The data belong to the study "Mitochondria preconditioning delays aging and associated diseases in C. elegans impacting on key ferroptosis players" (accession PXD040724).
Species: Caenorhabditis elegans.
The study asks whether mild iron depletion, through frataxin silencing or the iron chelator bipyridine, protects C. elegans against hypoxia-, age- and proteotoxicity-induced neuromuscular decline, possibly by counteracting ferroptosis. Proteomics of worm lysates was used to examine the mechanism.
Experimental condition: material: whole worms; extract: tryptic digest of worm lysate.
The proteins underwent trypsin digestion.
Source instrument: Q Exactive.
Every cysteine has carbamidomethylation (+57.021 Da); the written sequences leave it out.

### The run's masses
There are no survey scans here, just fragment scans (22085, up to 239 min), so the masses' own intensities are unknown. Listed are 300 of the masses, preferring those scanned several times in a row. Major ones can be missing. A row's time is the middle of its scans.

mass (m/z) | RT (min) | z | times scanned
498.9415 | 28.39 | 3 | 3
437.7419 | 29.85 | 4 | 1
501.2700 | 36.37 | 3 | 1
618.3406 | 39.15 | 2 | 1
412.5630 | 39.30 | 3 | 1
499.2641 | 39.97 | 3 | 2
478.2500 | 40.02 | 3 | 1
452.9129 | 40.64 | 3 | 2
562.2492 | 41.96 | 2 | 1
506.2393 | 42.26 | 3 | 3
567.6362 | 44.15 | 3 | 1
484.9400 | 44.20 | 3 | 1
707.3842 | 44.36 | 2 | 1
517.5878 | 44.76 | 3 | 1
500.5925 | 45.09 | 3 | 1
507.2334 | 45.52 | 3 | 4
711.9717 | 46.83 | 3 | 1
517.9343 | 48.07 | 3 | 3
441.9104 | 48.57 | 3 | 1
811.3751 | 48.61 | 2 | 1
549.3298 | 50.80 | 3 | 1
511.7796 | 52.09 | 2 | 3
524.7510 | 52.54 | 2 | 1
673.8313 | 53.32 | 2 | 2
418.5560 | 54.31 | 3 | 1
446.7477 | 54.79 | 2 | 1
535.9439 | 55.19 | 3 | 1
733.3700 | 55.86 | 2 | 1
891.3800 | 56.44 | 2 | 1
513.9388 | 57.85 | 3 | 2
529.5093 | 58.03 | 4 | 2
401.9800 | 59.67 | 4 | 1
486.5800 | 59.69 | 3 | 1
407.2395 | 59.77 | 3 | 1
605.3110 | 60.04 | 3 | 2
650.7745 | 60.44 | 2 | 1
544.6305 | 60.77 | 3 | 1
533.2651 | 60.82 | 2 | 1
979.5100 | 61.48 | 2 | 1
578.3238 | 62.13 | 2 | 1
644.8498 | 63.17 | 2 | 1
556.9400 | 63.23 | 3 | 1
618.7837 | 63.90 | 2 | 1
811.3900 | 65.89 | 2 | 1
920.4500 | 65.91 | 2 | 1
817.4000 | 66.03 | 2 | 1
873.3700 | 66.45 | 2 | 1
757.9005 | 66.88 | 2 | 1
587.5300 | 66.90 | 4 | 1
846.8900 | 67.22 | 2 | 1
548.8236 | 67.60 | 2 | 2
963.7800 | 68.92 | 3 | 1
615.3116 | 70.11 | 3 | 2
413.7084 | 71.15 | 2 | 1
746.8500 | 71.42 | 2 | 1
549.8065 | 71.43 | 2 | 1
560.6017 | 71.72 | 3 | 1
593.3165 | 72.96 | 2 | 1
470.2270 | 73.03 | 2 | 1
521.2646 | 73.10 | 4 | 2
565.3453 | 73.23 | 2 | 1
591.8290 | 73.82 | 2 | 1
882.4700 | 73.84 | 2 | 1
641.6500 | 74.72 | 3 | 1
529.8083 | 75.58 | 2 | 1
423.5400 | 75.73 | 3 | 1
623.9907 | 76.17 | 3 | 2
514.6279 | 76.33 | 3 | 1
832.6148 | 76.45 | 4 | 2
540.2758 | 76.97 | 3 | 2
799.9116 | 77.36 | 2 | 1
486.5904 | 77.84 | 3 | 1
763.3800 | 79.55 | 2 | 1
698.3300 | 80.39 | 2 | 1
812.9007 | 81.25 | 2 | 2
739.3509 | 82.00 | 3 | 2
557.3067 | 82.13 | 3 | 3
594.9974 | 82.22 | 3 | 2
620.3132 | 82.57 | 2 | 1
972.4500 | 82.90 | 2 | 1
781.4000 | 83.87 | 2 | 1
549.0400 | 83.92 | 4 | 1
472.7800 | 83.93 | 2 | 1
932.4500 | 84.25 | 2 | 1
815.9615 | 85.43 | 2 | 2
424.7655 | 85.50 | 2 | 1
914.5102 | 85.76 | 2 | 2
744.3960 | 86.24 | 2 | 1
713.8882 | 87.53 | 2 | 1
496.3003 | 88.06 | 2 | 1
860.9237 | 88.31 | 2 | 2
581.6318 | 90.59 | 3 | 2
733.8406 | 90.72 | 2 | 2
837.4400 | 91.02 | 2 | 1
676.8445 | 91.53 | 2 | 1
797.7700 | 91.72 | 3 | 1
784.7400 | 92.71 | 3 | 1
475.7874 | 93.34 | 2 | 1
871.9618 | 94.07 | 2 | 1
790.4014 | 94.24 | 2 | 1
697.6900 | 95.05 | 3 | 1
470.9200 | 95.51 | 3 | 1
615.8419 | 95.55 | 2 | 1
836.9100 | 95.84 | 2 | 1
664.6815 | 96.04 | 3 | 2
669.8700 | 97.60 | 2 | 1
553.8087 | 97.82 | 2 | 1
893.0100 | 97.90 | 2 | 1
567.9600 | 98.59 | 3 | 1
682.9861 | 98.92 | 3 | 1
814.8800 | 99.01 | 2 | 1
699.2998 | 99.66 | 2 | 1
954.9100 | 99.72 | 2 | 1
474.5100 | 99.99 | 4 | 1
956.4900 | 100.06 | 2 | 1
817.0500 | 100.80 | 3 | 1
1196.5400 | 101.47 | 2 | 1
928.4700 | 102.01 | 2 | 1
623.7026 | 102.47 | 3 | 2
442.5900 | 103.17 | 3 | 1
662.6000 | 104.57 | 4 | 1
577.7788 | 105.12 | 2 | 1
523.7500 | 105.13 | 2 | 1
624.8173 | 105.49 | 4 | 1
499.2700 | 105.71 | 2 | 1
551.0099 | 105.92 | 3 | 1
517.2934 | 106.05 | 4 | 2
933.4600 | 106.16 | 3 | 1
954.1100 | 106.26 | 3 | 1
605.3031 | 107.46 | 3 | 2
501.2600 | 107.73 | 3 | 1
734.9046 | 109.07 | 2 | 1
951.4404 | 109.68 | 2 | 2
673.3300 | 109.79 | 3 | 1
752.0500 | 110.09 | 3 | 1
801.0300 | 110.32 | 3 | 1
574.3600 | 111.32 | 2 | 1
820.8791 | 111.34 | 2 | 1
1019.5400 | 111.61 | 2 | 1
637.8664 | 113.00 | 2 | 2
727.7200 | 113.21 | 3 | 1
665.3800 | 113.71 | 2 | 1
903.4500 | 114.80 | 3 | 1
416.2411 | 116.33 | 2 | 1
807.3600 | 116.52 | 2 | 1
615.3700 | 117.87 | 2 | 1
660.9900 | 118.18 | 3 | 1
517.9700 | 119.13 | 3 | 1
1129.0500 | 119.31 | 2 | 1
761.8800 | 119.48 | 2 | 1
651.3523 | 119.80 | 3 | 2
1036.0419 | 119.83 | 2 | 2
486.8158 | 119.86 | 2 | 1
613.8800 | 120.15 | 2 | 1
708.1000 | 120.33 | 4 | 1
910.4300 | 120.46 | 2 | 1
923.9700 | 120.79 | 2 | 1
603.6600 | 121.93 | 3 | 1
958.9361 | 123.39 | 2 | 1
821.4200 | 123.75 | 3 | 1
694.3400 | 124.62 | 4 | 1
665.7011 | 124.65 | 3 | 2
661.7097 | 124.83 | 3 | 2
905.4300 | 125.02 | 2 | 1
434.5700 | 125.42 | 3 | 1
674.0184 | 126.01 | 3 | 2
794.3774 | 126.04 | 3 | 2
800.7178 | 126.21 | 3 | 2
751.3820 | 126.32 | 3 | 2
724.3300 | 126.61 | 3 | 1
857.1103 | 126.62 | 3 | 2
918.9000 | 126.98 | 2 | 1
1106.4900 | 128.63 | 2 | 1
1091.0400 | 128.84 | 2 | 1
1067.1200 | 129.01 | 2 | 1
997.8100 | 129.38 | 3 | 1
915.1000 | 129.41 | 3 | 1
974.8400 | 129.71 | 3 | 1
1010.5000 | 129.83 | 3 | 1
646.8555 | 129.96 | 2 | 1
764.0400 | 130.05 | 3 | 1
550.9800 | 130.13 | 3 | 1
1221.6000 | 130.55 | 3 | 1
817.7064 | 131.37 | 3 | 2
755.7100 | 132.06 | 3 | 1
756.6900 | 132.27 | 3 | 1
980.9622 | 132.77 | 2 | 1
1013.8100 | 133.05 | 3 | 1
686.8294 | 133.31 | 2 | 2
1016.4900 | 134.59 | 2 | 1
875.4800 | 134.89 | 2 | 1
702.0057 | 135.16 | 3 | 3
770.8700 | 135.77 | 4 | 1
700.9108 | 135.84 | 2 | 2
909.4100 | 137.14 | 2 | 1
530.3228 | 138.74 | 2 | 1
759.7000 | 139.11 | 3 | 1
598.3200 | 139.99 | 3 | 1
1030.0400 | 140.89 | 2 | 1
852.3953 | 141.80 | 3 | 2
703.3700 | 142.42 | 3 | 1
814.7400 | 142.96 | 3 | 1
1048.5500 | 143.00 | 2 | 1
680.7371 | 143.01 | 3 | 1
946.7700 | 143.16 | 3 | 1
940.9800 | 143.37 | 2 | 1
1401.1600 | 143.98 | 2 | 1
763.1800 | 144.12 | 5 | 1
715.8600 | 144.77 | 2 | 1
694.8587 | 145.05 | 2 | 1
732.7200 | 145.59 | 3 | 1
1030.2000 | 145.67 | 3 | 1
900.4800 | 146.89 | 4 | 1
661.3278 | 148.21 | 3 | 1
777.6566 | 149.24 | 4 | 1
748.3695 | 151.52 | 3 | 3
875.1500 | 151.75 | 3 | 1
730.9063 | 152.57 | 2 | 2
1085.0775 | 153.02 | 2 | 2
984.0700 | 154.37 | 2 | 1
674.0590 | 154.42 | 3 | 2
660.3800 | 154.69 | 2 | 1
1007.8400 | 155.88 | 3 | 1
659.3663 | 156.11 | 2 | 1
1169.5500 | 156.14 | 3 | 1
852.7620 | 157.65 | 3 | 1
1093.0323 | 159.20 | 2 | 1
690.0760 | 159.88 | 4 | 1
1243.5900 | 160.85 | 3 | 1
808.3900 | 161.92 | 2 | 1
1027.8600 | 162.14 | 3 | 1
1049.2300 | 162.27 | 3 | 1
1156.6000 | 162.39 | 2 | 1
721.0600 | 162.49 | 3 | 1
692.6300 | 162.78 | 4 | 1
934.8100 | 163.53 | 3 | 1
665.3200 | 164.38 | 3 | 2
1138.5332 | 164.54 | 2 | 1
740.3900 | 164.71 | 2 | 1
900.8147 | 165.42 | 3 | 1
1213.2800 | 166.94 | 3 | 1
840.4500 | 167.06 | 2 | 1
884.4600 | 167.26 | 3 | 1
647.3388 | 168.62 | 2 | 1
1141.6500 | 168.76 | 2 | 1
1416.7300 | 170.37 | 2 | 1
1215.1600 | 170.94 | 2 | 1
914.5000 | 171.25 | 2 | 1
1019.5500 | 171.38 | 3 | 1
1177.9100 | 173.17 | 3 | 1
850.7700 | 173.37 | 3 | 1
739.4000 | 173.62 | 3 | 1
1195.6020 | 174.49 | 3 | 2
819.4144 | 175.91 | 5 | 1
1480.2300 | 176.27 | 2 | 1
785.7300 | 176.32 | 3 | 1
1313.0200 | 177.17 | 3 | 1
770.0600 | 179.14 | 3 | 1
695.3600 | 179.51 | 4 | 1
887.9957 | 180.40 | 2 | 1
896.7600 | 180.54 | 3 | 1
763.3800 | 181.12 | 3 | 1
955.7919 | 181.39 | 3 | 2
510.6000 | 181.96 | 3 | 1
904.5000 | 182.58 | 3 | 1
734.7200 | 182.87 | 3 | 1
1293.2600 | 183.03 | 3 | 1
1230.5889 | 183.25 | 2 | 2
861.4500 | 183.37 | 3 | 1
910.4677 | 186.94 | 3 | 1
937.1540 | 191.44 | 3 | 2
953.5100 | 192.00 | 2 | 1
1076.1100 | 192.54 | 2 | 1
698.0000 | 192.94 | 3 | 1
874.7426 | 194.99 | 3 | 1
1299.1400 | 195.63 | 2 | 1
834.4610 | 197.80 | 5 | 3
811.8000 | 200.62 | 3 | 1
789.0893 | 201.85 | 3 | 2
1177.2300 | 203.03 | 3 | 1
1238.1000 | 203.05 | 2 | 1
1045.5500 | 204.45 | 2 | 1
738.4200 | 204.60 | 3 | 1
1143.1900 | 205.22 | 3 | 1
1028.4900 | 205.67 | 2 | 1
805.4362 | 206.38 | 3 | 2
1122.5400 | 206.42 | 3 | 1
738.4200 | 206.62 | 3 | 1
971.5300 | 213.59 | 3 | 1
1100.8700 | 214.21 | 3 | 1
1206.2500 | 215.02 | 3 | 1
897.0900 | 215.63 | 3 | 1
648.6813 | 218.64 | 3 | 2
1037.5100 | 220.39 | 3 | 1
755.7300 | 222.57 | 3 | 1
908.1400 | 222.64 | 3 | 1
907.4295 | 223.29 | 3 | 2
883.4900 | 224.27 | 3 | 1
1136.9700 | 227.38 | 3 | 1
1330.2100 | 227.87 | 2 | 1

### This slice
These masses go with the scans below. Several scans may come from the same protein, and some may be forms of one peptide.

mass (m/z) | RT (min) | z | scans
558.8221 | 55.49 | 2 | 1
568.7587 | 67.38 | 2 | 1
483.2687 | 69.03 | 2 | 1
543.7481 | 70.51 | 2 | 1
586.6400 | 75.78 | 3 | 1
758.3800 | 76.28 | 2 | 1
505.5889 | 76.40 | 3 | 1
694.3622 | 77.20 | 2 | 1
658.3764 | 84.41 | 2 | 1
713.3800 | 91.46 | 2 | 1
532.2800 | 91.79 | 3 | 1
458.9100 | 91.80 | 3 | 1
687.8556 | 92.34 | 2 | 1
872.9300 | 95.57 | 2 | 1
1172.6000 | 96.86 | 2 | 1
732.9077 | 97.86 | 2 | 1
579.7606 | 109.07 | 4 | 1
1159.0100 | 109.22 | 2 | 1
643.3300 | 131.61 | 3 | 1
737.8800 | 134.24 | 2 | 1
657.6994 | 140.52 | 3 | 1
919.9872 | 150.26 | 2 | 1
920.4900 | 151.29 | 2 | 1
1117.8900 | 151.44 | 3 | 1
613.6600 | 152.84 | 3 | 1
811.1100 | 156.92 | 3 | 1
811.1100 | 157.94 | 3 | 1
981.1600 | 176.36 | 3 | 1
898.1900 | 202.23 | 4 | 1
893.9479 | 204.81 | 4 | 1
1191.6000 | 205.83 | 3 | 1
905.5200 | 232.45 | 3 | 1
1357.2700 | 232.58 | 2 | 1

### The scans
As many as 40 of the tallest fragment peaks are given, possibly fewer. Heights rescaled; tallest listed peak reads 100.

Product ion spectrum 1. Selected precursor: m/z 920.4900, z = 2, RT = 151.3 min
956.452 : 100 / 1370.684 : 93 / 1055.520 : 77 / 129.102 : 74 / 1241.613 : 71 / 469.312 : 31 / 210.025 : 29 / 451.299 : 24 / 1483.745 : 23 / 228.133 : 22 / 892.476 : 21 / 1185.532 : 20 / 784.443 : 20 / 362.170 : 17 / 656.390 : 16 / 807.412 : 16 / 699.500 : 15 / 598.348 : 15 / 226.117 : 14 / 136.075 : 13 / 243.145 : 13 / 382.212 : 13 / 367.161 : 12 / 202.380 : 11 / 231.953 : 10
Top candidate: LNKLESVVSSFESIMR with an M+1 precursor
Probability correct: 0.90
Fragment matches:
  956.452 y8
  1370.684 y12
  1055.520 y9
  1241.613 y11
  469.312 b4
  451.299 b4-H2O
  1483.745 y13
  228.133 b2
  784.443 b7
  598.348 b5
  243.145 int(NK)

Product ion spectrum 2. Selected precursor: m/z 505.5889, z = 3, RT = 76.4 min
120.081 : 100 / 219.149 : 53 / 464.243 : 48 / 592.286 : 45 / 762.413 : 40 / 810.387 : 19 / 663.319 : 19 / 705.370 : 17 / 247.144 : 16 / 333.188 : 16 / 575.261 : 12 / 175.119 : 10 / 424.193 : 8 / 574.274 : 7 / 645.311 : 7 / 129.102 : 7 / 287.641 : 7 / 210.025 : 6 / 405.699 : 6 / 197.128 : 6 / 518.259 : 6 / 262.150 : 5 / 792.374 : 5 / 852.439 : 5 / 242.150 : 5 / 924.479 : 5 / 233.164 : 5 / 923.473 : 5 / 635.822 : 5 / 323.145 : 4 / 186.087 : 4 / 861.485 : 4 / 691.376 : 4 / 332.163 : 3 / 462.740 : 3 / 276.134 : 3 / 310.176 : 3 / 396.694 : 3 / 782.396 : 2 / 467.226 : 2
Top candidate: GHQTPAAFLQMASR
Probability correct: 0.98
Fragment matches:
  120.081 immonium F
  592.286 b6
  810.387 b8
  663.319 b7
  705.370 y6
  333.188 y3
  575.261 b6-NH3
  175.119 y1
  424.193 b4
  574.274 b6-H2O
  645.311 b7-H2O
  287.641 b6-H2O^2+
  405.699 b8^2+
  262.150 y2
  792.374 b8-H2O
  852.439 y7
  242.150 int(LQ)
  924.479 b9 iso1
  923.473 b9
  323.145 b3
  332.163 b7^2+
  396.694 b8-H2O^2+
  782.396 a8

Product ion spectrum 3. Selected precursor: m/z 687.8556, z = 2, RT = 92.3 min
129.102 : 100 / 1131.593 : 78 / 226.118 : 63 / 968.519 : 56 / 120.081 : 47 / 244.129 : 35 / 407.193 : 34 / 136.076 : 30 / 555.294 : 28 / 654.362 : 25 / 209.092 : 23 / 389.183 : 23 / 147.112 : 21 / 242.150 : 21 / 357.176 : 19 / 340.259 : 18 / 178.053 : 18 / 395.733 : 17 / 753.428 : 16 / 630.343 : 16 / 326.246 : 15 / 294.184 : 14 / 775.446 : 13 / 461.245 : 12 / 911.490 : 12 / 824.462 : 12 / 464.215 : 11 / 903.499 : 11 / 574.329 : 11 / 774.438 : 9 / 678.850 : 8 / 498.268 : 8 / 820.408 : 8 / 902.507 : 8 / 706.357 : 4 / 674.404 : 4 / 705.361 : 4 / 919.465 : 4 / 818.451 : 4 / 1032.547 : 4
Top candidate: DKYGSAVVGGFFK
Probability correct: 0.99
Fragment matches:
  129.102 y1-H2O
  1131.593 y11
  226.118 b2-H2O
  968.519 y10
  120.081 immonium F
  244.129 b2
  407.193 b3
  136.076 immonium Y
  555.294 y5
  654.362 y6
  389.183 b3-H2O
  147.112 y1
  753.428 y7
  630.343 y12^2+
  294.184 y2
  911.490 y9
  824.462 y8
  464.215 b4
  678.850 p-H2O^2+
  498.268 y4
  820.408 b8

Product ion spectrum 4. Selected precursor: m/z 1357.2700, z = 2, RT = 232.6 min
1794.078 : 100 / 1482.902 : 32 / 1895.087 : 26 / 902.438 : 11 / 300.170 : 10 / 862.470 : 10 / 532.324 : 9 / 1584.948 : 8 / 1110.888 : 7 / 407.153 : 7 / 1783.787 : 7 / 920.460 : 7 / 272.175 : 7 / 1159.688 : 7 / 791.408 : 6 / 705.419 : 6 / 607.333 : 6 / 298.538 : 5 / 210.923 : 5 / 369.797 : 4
Top candidate: WLYDQLTPITPILLALSAATPIFR
Probability correct: 0.90
Fragment matches:
  1794.078 y17
  1482.902 y14
  902.438 b7-H2O
  300.170 b2
  862.470 y8
  532.324 y4
  407.153 int(YDQ)
  920.460 b7
  272.175 a2
  1159.688 y11

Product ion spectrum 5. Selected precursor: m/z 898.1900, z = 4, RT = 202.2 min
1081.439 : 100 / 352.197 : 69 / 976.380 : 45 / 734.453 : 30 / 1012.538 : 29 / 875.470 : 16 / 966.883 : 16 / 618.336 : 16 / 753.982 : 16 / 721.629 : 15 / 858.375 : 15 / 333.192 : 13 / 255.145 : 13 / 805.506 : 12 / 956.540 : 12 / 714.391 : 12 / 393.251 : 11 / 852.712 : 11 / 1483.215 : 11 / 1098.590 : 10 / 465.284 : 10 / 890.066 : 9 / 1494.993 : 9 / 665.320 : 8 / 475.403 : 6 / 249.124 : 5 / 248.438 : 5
Top candidate: YSHIDM(+15.99)GGCSGDHPSVSFPNPLVTLVAGLVLPHV with an M+1 precursor
Probability correct: 0.50
Other possibilities: YSHIDM(+15.99)GGCSGDHPSVSFPN(+0.98)PLVTLVAGLVLPHV (0.05)
Either deamidation, or the instrument picked a heavier isotope.
Fragment matches for the leading candidate:
  1081.439 b20^2+
  352.197 y3
  734.453 y7
  966.883 b18-H2O^2+
  255.145 y2
  805.506 y8
  465.284 y4

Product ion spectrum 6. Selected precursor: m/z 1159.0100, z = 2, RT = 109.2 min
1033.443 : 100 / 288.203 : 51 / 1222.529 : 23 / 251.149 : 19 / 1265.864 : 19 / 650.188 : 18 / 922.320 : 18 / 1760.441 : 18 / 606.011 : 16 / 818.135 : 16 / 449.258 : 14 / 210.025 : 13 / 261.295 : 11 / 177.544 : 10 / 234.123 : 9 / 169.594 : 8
Top candidate: LHPEDFAFHMAECEQADLR with an M+1 precursor
Probability correct: 0.60
Fragment matches:
  1033.443 y17^2+
  288.203 y2
  1222.529 y10
  251.149 b2

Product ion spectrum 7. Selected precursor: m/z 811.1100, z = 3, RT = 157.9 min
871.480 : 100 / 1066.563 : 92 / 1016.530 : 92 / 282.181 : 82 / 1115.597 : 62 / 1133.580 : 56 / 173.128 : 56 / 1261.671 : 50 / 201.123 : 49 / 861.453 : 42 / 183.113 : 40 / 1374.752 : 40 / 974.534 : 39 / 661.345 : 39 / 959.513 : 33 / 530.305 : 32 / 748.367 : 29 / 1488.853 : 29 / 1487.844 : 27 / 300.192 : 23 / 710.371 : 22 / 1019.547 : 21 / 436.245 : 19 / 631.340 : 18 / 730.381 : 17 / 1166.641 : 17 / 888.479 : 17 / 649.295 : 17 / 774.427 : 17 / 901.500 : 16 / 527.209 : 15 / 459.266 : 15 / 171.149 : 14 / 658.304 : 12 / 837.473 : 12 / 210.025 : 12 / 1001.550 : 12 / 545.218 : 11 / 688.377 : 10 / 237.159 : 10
Top candidate: VTVVDDQSVILKDFPLMAAVNR with an M+1 precursor
Probability correct: 0.99
Fragment matches:
  871.480 y8
  1016.530 y18^2+
  282.181 b3-H2O
  1115.597 y20^2+
  1133.580 y10
  173.128 a2
  1261.671 y11
  201.123 b2
  183.113 b2-H2O
  1374.752 y12
  661.345 y6
  530.305 y5
  1488.853 y13 iso1
  1487.844 y13
  300.192 b3
  436.245 y8^2+
  631.340 y11^2+
  774.427 y7
  901.500 y16^2+
  459.266 y4
  837.473 y15^2+

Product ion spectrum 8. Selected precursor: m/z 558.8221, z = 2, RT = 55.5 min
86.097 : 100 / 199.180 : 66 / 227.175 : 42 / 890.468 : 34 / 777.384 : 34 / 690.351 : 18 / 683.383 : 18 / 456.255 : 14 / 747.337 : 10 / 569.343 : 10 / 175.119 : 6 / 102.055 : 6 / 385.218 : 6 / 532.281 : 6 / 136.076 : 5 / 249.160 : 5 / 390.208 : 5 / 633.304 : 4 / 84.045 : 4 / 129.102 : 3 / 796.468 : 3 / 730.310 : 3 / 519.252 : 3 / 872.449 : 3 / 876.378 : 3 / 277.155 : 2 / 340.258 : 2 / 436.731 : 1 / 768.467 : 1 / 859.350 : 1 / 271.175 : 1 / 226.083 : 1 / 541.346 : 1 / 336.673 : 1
Top candidate: LILSGTGNVSR
Probability correct: 0.99
Fragment matches:
  86.097 immonium L/I
  199.180 a2
  227.175 b2
  890.468 y9
  777.384 y8
  690.351 y7
  175.119 y1
  532.281 y5
  872.449 y9-H2O
  340.258 b3
  436.731 y9-H2O^2+
  336.673 y7-H2O^2+
Probably mixed in: RLDAINLENNETNR (3+), giving b3 385.218, y3 390.208, b4 456.255, y4 519.252, b5 569.343, b6 683.383, y6 747.337, b7 796.468, y7 876.378

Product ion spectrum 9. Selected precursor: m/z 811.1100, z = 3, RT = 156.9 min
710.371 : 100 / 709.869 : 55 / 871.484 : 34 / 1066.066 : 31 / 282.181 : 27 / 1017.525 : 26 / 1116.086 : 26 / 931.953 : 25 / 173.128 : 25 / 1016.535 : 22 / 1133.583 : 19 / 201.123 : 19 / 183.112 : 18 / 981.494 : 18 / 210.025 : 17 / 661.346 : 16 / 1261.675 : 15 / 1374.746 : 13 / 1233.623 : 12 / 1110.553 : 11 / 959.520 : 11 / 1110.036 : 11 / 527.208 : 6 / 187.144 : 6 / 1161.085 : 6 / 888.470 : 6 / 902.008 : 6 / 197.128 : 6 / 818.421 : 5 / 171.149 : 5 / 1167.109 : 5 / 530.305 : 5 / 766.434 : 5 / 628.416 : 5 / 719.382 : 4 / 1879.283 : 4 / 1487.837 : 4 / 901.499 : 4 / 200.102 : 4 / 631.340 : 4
Top candidate: VTVVDDQSVILKDFPLMAAVNR with an M+1 precursor
Probability correct: 0.99
Fragment matches:
  871.484 y8
  1066.066 y19^2+
  282.181 b3-H2O
  173.128 a2
  1016.535 y18^2+
  1133.583 y10
  201.123 b2
  183.112 b2-H2O
  661.346 y6
  1261.675 y11
  1374.746 y12
  902.008 y16^2+ iso1
  530.305 y5
  1487.837 y13
  901.499 y16^2+
  631.340 y11^2+

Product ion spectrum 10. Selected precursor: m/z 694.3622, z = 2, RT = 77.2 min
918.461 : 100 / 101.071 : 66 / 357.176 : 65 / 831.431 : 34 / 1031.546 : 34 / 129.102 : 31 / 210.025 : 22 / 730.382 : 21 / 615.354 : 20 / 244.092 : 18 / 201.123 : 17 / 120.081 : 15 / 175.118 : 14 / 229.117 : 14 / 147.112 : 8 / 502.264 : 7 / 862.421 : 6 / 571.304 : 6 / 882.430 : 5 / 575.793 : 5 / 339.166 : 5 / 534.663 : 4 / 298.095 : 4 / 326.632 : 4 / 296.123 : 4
Top candidate: LDQISTDLNNVR
Probability correct: 0.99
Fragment matches:
  918.461 y8
  101.071 immonium Q
  357.176 b3
  831.431 y7
  1031.546 y9
  730.382 y6
  615.354 y5
  244.092 int(DQ)
  201.123 a2
  175.118 y1
  229.117 b2
  502.264 y4
  571.304 y10-H2O^2+
  339.166 b3-H2O

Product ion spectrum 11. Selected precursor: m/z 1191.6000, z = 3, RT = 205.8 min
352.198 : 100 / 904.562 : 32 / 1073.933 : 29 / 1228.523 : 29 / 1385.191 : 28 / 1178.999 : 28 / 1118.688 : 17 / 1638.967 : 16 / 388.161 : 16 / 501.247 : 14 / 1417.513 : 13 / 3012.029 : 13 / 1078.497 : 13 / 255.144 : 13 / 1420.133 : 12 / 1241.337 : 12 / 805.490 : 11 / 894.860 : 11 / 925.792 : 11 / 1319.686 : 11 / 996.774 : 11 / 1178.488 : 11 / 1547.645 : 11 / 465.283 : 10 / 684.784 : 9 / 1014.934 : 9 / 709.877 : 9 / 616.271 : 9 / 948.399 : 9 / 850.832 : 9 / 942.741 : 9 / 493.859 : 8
Top candidate: YSHIDMGGCSGDHPSVSFPNPLVTLVAGLVLPHV
Probability correct: 0.90
Fragment matches:
  352.198 y3
  904.562 y9
  1178.999 b22^2+ iso1
  1118.688 y11
  1638.967 y16
  388.161 b3
  501.247 b4
  1417.513 b13
  255.144 y2
  805.490 y8
  1178.488 b22^2+
  465.283 y4
  616.271 b5
  850.832 b16^2+

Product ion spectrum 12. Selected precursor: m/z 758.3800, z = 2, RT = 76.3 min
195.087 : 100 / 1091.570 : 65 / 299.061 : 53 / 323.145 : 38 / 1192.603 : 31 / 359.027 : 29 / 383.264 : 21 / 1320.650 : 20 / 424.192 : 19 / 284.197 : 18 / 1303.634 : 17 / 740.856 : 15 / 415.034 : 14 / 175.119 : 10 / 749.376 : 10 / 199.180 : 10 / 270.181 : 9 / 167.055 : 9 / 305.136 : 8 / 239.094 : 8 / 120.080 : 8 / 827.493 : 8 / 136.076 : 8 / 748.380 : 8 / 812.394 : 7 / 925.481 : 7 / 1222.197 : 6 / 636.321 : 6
Top candidate: GHQTPAAFLQMASR with an M+1 precursor
Probability correct: 0.90
Fragment matches:
  195.087 b2
  1091.570 y10
  323.145 b3
  1192.603 y11
  424.192 b4
  1303.634 y12-NH3
  175.119 y1
  305.136 b3-H2O
  120.080 immonium F

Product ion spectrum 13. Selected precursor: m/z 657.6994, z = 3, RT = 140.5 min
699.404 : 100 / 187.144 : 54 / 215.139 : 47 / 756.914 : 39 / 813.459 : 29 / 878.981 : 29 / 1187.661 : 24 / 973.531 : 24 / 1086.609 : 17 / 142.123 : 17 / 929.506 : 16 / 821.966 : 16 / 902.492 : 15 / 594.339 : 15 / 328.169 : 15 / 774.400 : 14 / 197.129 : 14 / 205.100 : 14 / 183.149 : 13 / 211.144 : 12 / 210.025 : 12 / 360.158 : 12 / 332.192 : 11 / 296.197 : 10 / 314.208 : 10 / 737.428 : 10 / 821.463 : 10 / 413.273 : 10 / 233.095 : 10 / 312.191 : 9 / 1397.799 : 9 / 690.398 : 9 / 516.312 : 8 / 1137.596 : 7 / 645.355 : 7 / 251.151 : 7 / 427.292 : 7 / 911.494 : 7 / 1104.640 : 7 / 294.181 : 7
Top candidate: LTMLDPLTLAKEEALNAK
Probability correct: 0.99
Fragment matches:
  699.404 y13^2+
  187.144 a2
  215.139 b2
  756.914 y14^2+
  813.459 y15^2+
  878.981 y16^2+
  1187.661 y11
  973.531 y9
  1086.609 y10
  929.506 y17^2+
  902.492 y8
  594.339 y11^2+
  328.169 b3-H2O
  774.400 y7
  197.129 b2-H2O
  205.100 int(TM-CO)
  183.149 int(PL-CO)
  211.144 int(PL)
  360.158 int(MLD)
  332.192 y3
  233.095 int(TM)
  312.191 int(PLT)
  1397.799 y13
  690.398 y13-H2O^2+
  516.312 y5
  645.355 y6
  294.181 int(PLT-H2O)

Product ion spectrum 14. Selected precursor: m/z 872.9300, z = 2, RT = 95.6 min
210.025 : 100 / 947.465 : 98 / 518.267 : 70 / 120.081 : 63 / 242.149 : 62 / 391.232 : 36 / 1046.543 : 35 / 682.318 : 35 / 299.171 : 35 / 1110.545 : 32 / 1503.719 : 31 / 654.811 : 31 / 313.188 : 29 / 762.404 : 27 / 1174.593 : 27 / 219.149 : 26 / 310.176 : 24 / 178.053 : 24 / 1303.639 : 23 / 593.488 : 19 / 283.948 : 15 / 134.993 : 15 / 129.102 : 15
Top candidate: LQAEEQVNAMLGTANR
Probability correct: 0.90
Fragment matches:
  947.465 y9
  518.267 y5
  242.149 b2
  1046.543 y10
  682.318 b6-NH3
  1503.719 y14
  313.188 b3
  762.404 y7
  1174.593 y11
  1303.639 y12

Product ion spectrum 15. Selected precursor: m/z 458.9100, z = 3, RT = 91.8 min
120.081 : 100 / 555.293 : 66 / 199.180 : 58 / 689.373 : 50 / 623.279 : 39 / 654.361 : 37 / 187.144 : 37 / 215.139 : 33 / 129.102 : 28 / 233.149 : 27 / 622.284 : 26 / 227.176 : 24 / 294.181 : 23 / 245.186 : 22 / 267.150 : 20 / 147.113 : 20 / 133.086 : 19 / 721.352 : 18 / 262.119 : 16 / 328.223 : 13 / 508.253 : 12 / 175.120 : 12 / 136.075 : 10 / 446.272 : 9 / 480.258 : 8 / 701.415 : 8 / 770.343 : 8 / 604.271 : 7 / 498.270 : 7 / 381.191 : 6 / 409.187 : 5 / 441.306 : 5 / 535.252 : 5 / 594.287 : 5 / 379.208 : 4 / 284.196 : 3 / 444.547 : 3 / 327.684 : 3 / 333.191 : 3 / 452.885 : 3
Same neutral mass as scan 3, at another charge. The peaks in common include that scan's y1, y2, y4, y5 and y6.
Top candidate: DKYGSAVVGGFFK
Probability correct: 0.90
Fragment matches:
  120.081 immonium F
  555.293 y5
  654.361 y6
  129.102 y1-H2O
  622.284 b6
  294.181 y2
  147.113 y1
  721.352 b7
  262.119 int(GGF)
  136.075 immonium Y
  480.258 y4-H2O
  604.271 b6-H2O
  498.270 y4
  409.187 int(GGFF)
  594.287 a6
  327.684 y6^2+

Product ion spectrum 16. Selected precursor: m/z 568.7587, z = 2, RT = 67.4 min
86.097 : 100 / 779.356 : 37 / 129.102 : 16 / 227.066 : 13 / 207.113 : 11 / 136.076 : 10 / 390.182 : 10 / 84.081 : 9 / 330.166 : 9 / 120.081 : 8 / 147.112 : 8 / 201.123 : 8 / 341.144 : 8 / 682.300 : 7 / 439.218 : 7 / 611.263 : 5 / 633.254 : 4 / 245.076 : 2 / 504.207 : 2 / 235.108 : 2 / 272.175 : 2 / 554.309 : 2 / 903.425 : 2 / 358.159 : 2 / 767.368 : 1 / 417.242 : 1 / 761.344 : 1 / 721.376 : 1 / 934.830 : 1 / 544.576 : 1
Top candidate: (+42.01)-SDIPAGDYEK
Probability correct: 0.99
Fragment matches:
  86.097 immonium L/I
  779.356 y7
  129.102 y1-H2O
  227.066 b2-H2O
  136.076 immonium Y
  390.182 y7^2+
  84.081 immonium K-NH3
  330.166 a3
  147.112 y1
  341.144 int(PAGD)
  682.300 y6
  439.218 y3
  611.263 y5
  633.254 int(PAGDYE)
  245.076 b2
  504.207 int(PAGDY)
  358.159 b3
  761.344 y7-H2O

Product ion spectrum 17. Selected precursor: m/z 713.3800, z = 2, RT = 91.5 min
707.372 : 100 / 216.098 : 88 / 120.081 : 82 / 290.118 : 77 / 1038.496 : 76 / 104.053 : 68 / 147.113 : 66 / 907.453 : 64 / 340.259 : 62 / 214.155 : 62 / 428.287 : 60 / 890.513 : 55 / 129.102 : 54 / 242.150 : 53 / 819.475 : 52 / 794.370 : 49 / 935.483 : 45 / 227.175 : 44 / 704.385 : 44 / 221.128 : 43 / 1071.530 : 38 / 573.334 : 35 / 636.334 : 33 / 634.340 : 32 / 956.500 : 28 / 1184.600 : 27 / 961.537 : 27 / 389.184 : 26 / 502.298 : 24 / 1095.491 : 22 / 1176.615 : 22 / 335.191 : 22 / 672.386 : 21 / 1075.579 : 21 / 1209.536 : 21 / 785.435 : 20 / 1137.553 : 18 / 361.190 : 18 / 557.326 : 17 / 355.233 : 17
Top candidate: QLIDGNIDEPLAK
Probability correct: 0.99
Fragment matches:
  147.113 y1
  214.155 a2
  428.287 y4
  129.102 y1-H2O
  242.150 b2
  704.385 p-H2O^2+
  1071.530 y10
  956.500 y9
  1184.600 y11
  785.435 y7
  557.326 y5
  355.233 b3
Probably mixed in: TGMVMLCGEITSK (2+), giving b3 290.118, y3 335.191, b4 389.184, y6 634.340, y7 794.370, y8 907.453, y9 1038.496

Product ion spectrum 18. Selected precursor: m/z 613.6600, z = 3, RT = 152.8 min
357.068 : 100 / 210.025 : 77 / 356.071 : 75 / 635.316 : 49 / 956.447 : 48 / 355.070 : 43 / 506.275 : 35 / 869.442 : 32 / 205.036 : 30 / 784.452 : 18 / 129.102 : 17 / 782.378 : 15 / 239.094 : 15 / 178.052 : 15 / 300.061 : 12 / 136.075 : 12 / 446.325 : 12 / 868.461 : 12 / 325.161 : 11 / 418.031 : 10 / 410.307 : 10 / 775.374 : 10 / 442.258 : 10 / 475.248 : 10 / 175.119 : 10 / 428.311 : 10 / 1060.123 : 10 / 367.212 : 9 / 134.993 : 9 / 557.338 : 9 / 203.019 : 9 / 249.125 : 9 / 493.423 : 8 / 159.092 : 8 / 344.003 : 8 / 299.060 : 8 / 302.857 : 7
Top candidate: LNKLESVVSSFESIMR
Probability correct: 0.90
Fragment matches:
  635.316 y5
  956.447 y8
  506.275 y4
  784.452 b7
  782.378 y6
  442.258 b8^2+
  175.119 y1

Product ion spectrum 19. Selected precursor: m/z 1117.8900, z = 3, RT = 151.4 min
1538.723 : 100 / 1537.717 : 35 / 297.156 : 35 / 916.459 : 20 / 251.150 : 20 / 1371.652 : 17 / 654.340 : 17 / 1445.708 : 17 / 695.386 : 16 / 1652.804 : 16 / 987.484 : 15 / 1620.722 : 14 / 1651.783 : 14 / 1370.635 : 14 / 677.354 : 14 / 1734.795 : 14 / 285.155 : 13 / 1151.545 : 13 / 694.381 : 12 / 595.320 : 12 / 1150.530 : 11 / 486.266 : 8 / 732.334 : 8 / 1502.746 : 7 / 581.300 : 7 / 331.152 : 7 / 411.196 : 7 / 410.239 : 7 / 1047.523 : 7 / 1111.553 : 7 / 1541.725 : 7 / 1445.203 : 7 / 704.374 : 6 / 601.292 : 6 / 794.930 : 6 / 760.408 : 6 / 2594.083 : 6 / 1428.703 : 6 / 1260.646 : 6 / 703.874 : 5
Top candidate: NPHLFTVATLTGHEVLSYGYYAAIMDNGPAK with an M+1 precursor
Probability correct: 0.85
Fragment matches:
  916.459 y9
  1371.652 y26^2+
  1445.708 y27^2+ iso1
  695.386 int(PHLFTV)
  987.484 y10
  1620.722 y15
  1370.635 y13
  486.266 y5
  732.334 y7
  331.152 b3-H2O
  1111.553 p-H2O^3+
  1445.203 y27^2+
  601.292 y6

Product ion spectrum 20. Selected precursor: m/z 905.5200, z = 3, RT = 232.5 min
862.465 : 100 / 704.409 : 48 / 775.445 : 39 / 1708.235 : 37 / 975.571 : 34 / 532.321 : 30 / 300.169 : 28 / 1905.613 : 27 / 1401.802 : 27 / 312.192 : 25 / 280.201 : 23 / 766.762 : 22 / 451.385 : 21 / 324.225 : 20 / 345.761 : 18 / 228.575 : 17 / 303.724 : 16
Top candidate: WLYDQLTPITPILLALSAATPIFR with an M+1 precursor
Probability correct: 0.90
Fragment matches:
  862.465 y8
  704.409 y6
  775.445 y7
  975.571 y9
  532.321 y4
  300.169 b2
  312.192 int(LTP)
  324.225 int(PIL)

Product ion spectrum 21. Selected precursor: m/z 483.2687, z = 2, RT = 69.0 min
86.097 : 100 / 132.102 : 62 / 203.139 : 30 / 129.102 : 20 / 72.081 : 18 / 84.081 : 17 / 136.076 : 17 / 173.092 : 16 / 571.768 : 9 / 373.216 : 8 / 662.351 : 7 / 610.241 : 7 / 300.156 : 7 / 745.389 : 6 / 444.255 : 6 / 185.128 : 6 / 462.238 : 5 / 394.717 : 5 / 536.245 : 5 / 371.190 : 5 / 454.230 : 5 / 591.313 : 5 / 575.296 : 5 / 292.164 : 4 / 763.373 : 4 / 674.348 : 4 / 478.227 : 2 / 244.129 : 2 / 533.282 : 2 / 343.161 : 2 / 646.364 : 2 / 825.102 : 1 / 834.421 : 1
Top candidate: YKDALATAI
Probability correct: 0.99
Fragment matches:
  86.097 immonium L/I
  132.102 y1
  203.139 y2
  84.081 immonium K-NH3
  136.076 immonium Y
  173.092 int(AT)
  662.351 b6
  300.156 int(DAL)
  745.389 b7-H2O
  185.128 y2-H2O
  371.190 int(DALA)
  591.313 b5
  292.164 b2
  478.227 b4
  244.129 int(KD)

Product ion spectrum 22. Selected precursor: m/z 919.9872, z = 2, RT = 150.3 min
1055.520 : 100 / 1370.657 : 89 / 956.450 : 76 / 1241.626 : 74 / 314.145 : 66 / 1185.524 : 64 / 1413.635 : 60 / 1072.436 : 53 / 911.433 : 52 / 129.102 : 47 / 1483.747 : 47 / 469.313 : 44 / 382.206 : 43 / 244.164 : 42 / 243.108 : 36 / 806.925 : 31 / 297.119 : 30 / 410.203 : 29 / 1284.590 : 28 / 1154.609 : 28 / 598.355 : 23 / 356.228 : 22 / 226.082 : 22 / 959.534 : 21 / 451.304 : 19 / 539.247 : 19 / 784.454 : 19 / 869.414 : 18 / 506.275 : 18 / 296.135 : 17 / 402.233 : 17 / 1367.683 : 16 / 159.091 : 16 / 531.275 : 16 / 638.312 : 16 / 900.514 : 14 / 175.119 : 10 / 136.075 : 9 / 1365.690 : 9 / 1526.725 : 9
Same neutral mass as scan 18, at another charge, but 3 min earlier. Shared peaks include that scan's b7, y1, y4 and y8.
Top candidate: LNKLESVVSSFESIMR
Probability correct: 0.99
Fragment matches:
  1055.520 y9
  1370.657 y12
  956.450 y8
  1241.626 y11
  1483.747 y13
  469.313 b4
  598.355 b5
  356.228 b3
  451.304 b4-H2O
  784.454 b7
  869.414 y7
  506.275 y4
  175.119 y1
Probably mixed in: QNAIEVICSYMESAPK (2+), giving b2 243.108, y2 244.164, b3 314.145, y4 402.233, y5 531.275, y9 1072.436, y10 1185.524, y11 1284.590, y12 1413.635, y13 1526.725

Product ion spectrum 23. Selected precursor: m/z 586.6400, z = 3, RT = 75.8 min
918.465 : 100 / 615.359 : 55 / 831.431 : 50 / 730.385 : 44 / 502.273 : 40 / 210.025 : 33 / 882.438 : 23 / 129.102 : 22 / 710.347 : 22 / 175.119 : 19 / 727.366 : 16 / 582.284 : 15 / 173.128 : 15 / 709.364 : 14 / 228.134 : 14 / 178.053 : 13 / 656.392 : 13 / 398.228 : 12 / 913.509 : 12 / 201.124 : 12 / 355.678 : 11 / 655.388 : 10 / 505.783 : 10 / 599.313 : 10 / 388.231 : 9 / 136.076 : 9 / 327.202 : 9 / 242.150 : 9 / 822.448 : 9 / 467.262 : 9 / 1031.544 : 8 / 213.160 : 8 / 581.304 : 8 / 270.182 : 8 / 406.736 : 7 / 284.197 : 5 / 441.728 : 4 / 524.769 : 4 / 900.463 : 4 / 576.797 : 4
Relative to scan 10, this peptide measures about 370.19 Da heavier. Recurring here: scan 10's y1, y4, y5, y6, y7, y8 and y9. Shifted by that mass: that scan's b2 to 599.313 (b5 here), b3 to 727.366 (b6 here).
Top candidate: QNKLDQISTDLNNVR
Probability correct: 0.99
Fragment matches:
  918.465 y8
  615.359 y5
  831.431 y7
  730.385 y6
  502.273 y4
  710.347 b6-NH3
  175.119 y1
  727.366 b6
  582.284 b5-NH3
  173.128 int(IS-CO)
  709.364 b6-H2O
  228.134 int(LN)
  201.124 int(IS)
  355.678 b6-NH3^2+
  599.313 b5
  388.231 y3
  242.150 int(QI)
  822.448 b7-H2O
  467.262 b4-NH3
  1031.544 y9
  581.304 b5-H2O
  900.463 y8-H2O

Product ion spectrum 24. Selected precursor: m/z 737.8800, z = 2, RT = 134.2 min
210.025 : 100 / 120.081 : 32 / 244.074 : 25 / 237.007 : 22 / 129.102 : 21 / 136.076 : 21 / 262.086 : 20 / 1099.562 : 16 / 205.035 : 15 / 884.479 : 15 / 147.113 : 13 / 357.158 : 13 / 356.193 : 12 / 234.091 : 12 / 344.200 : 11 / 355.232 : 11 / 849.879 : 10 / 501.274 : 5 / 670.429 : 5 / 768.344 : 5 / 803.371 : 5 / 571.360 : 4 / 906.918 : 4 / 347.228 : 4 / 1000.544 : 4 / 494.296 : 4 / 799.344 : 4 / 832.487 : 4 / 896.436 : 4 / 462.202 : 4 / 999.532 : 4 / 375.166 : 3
Top candidate: CTISQYLNFISK with an M+1 precursor
Probability correct: 0.99
Fragment matches:
  120.081 immonium F
  244.074 b2-H2O
  129.102 y1-H2O
  136.076 immonium Y
  262.086 b2
  1099.562 y9
  884.479 y7
  147.113 y1
  357.158 b3-H2O
  234.091 a2
  347.228 y3
  494.296 y4
  462.202 b4
  375.166 b3

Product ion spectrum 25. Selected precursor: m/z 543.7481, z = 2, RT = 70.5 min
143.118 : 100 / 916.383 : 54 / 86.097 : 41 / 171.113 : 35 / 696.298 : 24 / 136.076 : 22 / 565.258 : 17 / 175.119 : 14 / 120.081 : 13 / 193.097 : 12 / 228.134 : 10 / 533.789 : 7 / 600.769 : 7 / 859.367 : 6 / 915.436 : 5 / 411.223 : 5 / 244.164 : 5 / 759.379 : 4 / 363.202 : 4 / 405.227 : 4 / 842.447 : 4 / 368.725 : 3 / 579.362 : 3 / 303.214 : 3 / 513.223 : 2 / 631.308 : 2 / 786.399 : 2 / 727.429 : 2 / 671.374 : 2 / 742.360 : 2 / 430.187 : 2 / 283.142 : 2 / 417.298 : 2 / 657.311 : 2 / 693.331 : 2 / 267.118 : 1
Top candidate: AVGYMCMVR
Probability correct: 0.99
Fragment matches:
  143.118 a2
  916.383 y7
  171.113 b2
  696.298 y5
  136.076 immonium Y
  565.258 y4
  175.119 y1
  228.134 b3
  859.367 y6
  405.227 y3
  430.187 y6^2+

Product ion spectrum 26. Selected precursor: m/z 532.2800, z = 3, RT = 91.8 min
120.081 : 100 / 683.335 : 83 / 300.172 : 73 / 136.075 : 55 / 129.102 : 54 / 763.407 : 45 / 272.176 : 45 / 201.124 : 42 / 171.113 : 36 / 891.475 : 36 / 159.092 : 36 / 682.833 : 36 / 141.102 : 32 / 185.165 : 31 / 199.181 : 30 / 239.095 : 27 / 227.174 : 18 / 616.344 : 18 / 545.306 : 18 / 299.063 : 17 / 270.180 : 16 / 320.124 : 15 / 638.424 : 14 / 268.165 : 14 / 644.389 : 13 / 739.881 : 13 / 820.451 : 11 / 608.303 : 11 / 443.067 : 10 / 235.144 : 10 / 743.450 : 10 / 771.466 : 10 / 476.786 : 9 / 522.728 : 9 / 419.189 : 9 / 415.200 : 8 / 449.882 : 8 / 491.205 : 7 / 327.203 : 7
Top candidate: VAEYIQGAFANGNIK
Probability correct: 0.90
Fragment matches:
  120.081 immonium F
  136.075 immonium Y
  129.102 y1-H2O
  763.407 y7
  171.113 b2
  891.475 y9
  616.344 y6
  545.306 y5

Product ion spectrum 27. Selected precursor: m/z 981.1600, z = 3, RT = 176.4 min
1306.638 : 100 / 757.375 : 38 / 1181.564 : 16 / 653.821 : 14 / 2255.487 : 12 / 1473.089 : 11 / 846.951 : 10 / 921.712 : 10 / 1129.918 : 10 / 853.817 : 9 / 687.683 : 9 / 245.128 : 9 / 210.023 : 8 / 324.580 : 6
Top candidate: KDETCLSISFPSLGVPGFTFPEVAADR with an M+1 precursor
Probability correct: 0.60
Fragment matches:
  1306.638 y12
  757.375 y7
  1181.564 b10
  653.821 y12^2+
  245.128 int(FP)

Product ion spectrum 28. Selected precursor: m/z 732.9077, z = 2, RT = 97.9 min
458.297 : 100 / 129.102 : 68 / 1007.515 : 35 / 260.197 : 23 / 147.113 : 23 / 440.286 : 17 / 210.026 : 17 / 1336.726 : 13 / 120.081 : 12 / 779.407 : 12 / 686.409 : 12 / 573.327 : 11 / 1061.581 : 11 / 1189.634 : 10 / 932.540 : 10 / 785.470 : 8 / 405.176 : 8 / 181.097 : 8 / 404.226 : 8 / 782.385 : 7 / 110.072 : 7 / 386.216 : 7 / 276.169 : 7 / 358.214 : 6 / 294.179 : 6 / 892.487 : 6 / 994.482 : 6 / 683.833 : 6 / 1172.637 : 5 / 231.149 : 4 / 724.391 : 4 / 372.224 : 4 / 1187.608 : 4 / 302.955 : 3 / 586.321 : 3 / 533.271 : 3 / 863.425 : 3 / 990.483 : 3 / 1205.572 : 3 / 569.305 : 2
Top candidate: KFQEFVLDPTLK
Probability correct: 0.99
Fragment matches:
  458.297 y4
  129.102 y1-H2O
  1007.515 b8
  260.197 y2
  147.113 y1
  440.286 y4-H2O
  1336.726 y11
  120.081 immonium F
  779.407 b6
  686.409 y6
  573.327 y5
  1061.581 y9
  1189.634 y10
  932.540 y8
  785.470 y7
  405.176 int(FQE)
  404.226 b3
  386.216 b3-H2O
  276.169 b2
  892.487 b7
  1172.637 y10-NH3
  724.391 p-NH3^2+
  1187.608 b10-H2O
  586.321 y10-H2O^2+
  533.271 b4
  990.483 b8-NH3

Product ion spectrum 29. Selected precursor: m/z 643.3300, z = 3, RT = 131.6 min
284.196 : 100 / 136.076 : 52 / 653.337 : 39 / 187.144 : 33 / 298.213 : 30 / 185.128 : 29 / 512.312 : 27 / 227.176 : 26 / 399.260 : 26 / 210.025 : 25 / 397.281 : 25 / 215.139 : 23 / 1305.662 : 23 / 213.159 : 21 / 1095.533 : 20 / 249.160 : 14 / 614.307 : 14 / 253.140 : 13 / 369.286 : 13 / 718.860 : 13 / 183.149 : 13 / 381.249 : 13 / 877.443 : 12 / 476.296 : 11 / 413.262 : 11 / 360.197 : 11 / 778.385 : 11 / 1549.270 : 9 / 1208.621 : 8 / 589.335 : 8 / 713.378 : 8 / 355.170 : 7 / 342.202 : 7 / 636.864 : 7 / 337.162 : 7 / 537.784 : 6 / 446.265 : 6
Top candidate: LTYLMPISMVTENMKR with an M+1 precursor
Probability correct: 0.90
Fragment matches:
  136.076 immonium Y
  653.337 y11^2+
  187.144 a2
  215.139 b2
  1305.662 y11
  1095.533 y9
  718.860 y12^2+
  877.443 y7
  360.197 b3-H2O
  778.385 y6
  1208.621 y10

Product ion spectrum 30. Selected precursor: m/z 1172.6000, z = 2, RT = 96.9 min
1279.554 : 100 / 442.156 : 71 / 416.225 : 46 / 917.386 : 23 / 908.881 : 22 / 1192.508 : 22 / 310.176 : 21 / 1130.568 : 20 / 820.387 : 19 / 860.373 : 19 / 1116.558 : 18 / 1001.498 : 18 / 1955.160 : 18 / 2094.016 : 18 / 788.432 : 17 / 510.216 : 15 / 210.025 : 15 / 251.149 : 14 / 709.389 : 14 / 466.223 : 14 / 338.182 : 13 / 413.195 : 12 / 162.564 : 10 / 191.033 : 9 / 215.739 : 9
Top candidate: LHSGAFNSTSLVQVDSSVVPSGR
Probability correct: 0.60
Fragment matches:
  416.225 y4
  1130.568 y11
  2094.016 y21
  788.432 y8
  251.149 b2
  338.182 b3

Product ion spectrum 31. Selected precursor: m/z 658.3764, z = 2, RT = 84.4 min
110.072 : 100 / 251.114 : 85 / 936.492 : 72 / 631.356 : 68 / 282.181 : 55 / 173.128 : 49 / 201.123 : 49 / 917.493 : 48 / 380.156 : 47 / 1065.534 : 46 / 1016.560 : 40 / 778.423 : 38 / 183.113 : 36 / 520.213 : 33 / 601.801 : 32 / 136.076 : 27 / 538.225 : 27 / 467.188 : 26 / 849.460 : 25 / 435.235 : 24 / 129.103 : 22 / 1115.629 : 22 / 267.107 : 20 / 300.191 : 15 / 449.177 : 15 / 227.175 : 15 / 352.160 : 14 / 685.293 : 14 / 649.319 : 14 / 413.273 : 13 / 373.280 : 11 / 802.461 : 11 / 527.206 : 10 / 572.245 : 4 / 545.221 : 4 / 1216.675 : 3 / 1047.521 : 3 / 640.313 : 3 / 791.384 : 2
Top candidate: VTVVDDQSVILK
Probability correct: 0.99
Fragment matches:
  282.181 b3-H2O
  173.128 a2
  201.123 b2
  917.493 y8
  1016.560 y9
  183.113 b2-H2O
  129.103 y1-H2O
  1115.629 y10
  300.191 b3
  413.273 int(SVIL)
  373.280 y3
  802.461 y7
  1216.675 y11

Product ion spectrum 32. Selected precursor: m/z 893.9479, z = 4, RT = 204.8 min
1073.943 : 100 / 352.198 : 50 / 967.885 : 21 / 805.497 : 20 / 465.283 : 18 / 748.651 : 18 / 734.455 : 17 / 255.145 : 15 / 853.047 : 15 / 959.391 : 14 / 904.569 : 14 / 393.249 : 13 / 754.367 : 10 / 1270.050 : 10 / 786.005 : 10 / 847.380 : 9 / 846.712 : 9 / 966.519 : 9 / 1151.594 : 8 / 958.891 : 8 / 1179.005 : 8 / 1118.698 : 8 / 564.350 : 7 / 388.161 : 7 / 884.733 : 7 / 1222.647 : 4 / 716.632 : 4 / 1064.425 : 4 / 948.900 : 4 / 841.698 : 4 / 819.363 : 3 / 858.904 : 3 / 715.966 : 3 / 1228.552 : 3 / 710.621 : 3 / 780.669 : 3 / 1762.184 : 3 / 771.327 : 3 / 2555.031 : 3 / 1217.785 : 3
Same neutral mass as scan 11, in a different charge state. Recurring here: that scan's b3, y2, y3, y4, y8, y9 and y11.
Top candidate: YSHIDMGGCSGDHPSVSFPNPLVTLVAGLVLPHV
Probability correct: 0.90
Fragment matches:
  352.198 y3
  967.885 b18^2+
  805.497 y8
  465.283 y4
  734.455 y7
  255.145 y2
  959.391 b18-H2O^2+ iso1
  904.569 y9
  1270.050 b24-NH3^2+
  786.005 b22^3+
  958.891 b18-H2O^2+
  1118.698 y11
  564.350 y5
  388.161 b3
  1064.425 b20-H2O^2+
  715.966 b20^3+

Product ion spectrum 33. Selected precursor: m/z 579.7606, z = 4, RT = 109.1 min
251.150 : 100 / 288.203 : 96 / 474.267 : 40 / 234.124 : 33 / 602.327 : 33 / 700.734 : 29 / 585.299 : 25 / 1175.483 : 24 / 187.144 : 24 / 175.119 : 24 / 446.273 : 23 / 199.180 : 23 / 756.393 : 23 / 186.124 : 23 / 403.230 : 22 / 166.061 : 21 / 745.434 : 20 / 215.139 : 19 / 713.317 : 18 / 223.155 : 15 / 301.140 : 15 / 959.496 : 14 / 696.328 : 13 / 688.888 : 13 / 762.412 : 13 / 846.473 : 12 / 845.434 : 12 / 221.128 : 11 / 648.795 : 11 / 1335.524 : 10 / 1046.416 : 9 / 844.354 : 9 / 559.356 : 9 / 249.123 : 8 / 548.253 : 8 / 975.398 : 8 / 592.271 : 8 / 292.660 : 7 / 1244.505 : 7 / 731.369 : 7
Top candidate: LHPEDFAFHMAECEQADLR
Probability correct: 0.99
Fragment matches:
  251.150 b2
  288.203 y2
  474.267 y4
  602.327 y5
  585.299 y5-NH3
  175.119 y1
  403.230 y3
  713.317 b12^2+
  223.155 a2
  648.795 b11^2+
  592.271 b5
  292.660 y5-H2O^2+
  731.369 y6

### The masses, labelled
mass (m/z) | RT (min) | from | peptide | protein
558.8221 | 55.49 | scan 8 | LILSGTGNVSR | lap-2
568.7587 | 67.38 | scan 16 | (+42.01)-SDIPAGDYEK | cyc-2.1
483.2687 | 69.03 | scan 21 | YKDALATAI | atp-3
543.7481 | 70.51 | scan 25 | AVGYMCMVR | lap-2
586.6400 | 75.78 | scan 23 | QNKLDQISTDLNNVR | atp-3
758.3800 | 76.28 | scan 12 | GHQTPAAFLQMASR with an M+1 precursor | lap-2
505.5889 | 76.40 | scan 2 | GHQTPAAFLQMASR | lap-2
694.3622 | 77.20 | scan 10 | LDQISTDLNNVR | atp-3
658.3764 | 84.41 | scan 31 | VTVVDDQSVILK | lap-2
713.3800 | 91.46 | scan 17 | QLIDGNIDEPLAK | gcs-1
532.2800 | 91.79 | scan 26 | VAEYIQGAFANGNIK | lap-2
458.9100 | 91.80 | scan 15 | DKYGSAVVGGFFK | lap-2
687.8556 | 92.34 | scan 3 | DKYGSAVVGGFFK | lap-2
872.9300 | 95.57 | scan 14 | LQAEEQVNAMLGTANR | gcs-1
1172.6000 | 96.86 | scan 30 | LHSGAFNSTSLVQVDSSVVPSGR (uncertain) | lap-2, if the peptide is right
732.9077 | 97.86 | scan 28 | KFQEFVLDPTLK | atp-3
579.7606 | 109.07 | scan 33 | LHPEDFAFHMAECEQADLR | lap-2
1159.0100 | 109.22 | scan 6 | LHPEDFAFHMAECEQADLR with an M+1 precursor (uncertain) | lap-2, if the peptide is right
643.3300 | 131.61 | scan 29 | LTYLMPISMVTENMKR with an M+1 precursor | gcs-1
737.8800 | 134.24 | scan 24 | CTISQYLNFISK with an M+1 precursor | gcs-1
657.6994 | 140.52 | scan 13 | LTMLDPLTLAKEEALNAK | lap-2
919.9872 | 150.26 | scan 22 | LNKLESVVSSFESIMR | atp-3
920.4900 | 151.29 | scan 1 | LNKLESVVSSFESIMR with an M+1 precursor | atp-3
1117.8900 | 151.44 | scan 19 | NPHLFTVATLTGHEVLSYGYYAAIMDNGPAK with an M+1 precursor | lap-2
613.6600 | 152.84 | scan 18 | LNKLESVVSSFESIMR | atp-3
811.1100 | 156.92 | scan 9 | VTVVDDQSVILKDFPLMAAVNR with an M+1 precursor | lap-2
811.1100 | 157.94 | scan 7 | VTVVDDQSVILKDFPLMAAVNR with an M+1 precursor | lap-2
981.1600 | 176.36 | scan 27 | KDETCLSISFPSLGVPGFTFPEVAADR with an M+1 precursor (uncertain) | gcs-1, if the peptide is right
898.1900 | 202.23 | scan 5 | YSHIDM(+15.99)GGCSGDHPSVSFPNPLVTLVAGLVLPHV with an M+1 precursor (uncertain) | lap-2, if the peptide is right
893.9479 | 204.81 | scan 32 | YSHIDMGGCSGDHPSVSFPNPLVTLVAGLVLPHV | lap-2
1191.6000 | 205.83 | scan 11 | YSHIDMGGCSGDHPSVSFPNPLVTLVAGLVLPHV | lap-2
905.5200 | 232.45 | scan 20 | WLYDQLTPITPILLALSAATPIFR with an M+1 precursor | gcs-1
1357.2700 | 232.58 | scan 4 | WLYDQLTPITPILLALSAATPIFR | gcs-1

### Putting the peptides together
- Scans 1, 10, 18, 21, 22, 23 and 28: 5 peptides of Oligomycin sensitivity conferral protein (atp-3, Q7JNG1). These scans cover residues 66-80, 88-99, 133-148 and 220-228 of its 228 residues.
- Scans 2, 3, 7, 8, 9, 11, 12, 13, 15, 19, 25, 26, 31, 32 and 33: 11 peptides of Putative aminopeptidase W07G4.4 (lap-2, Q27245). These scans cover residues 79-89, 203-239, 294-306, 318-326, 359-407, 431-449, 462-475 and 489-522 of its 522 residues. Scans 5, 6 and 30 may belong here too.
- Scans 4, 14, 17, 20, 24 and 29: 5 peptides of Glutamate--cysteine ligase (gcs-1, Q20117). These scans cover residues 78-93, 269-292, 362-374, 463-478 and 557-568 of its 654 residues. Scan 27 may belong here too.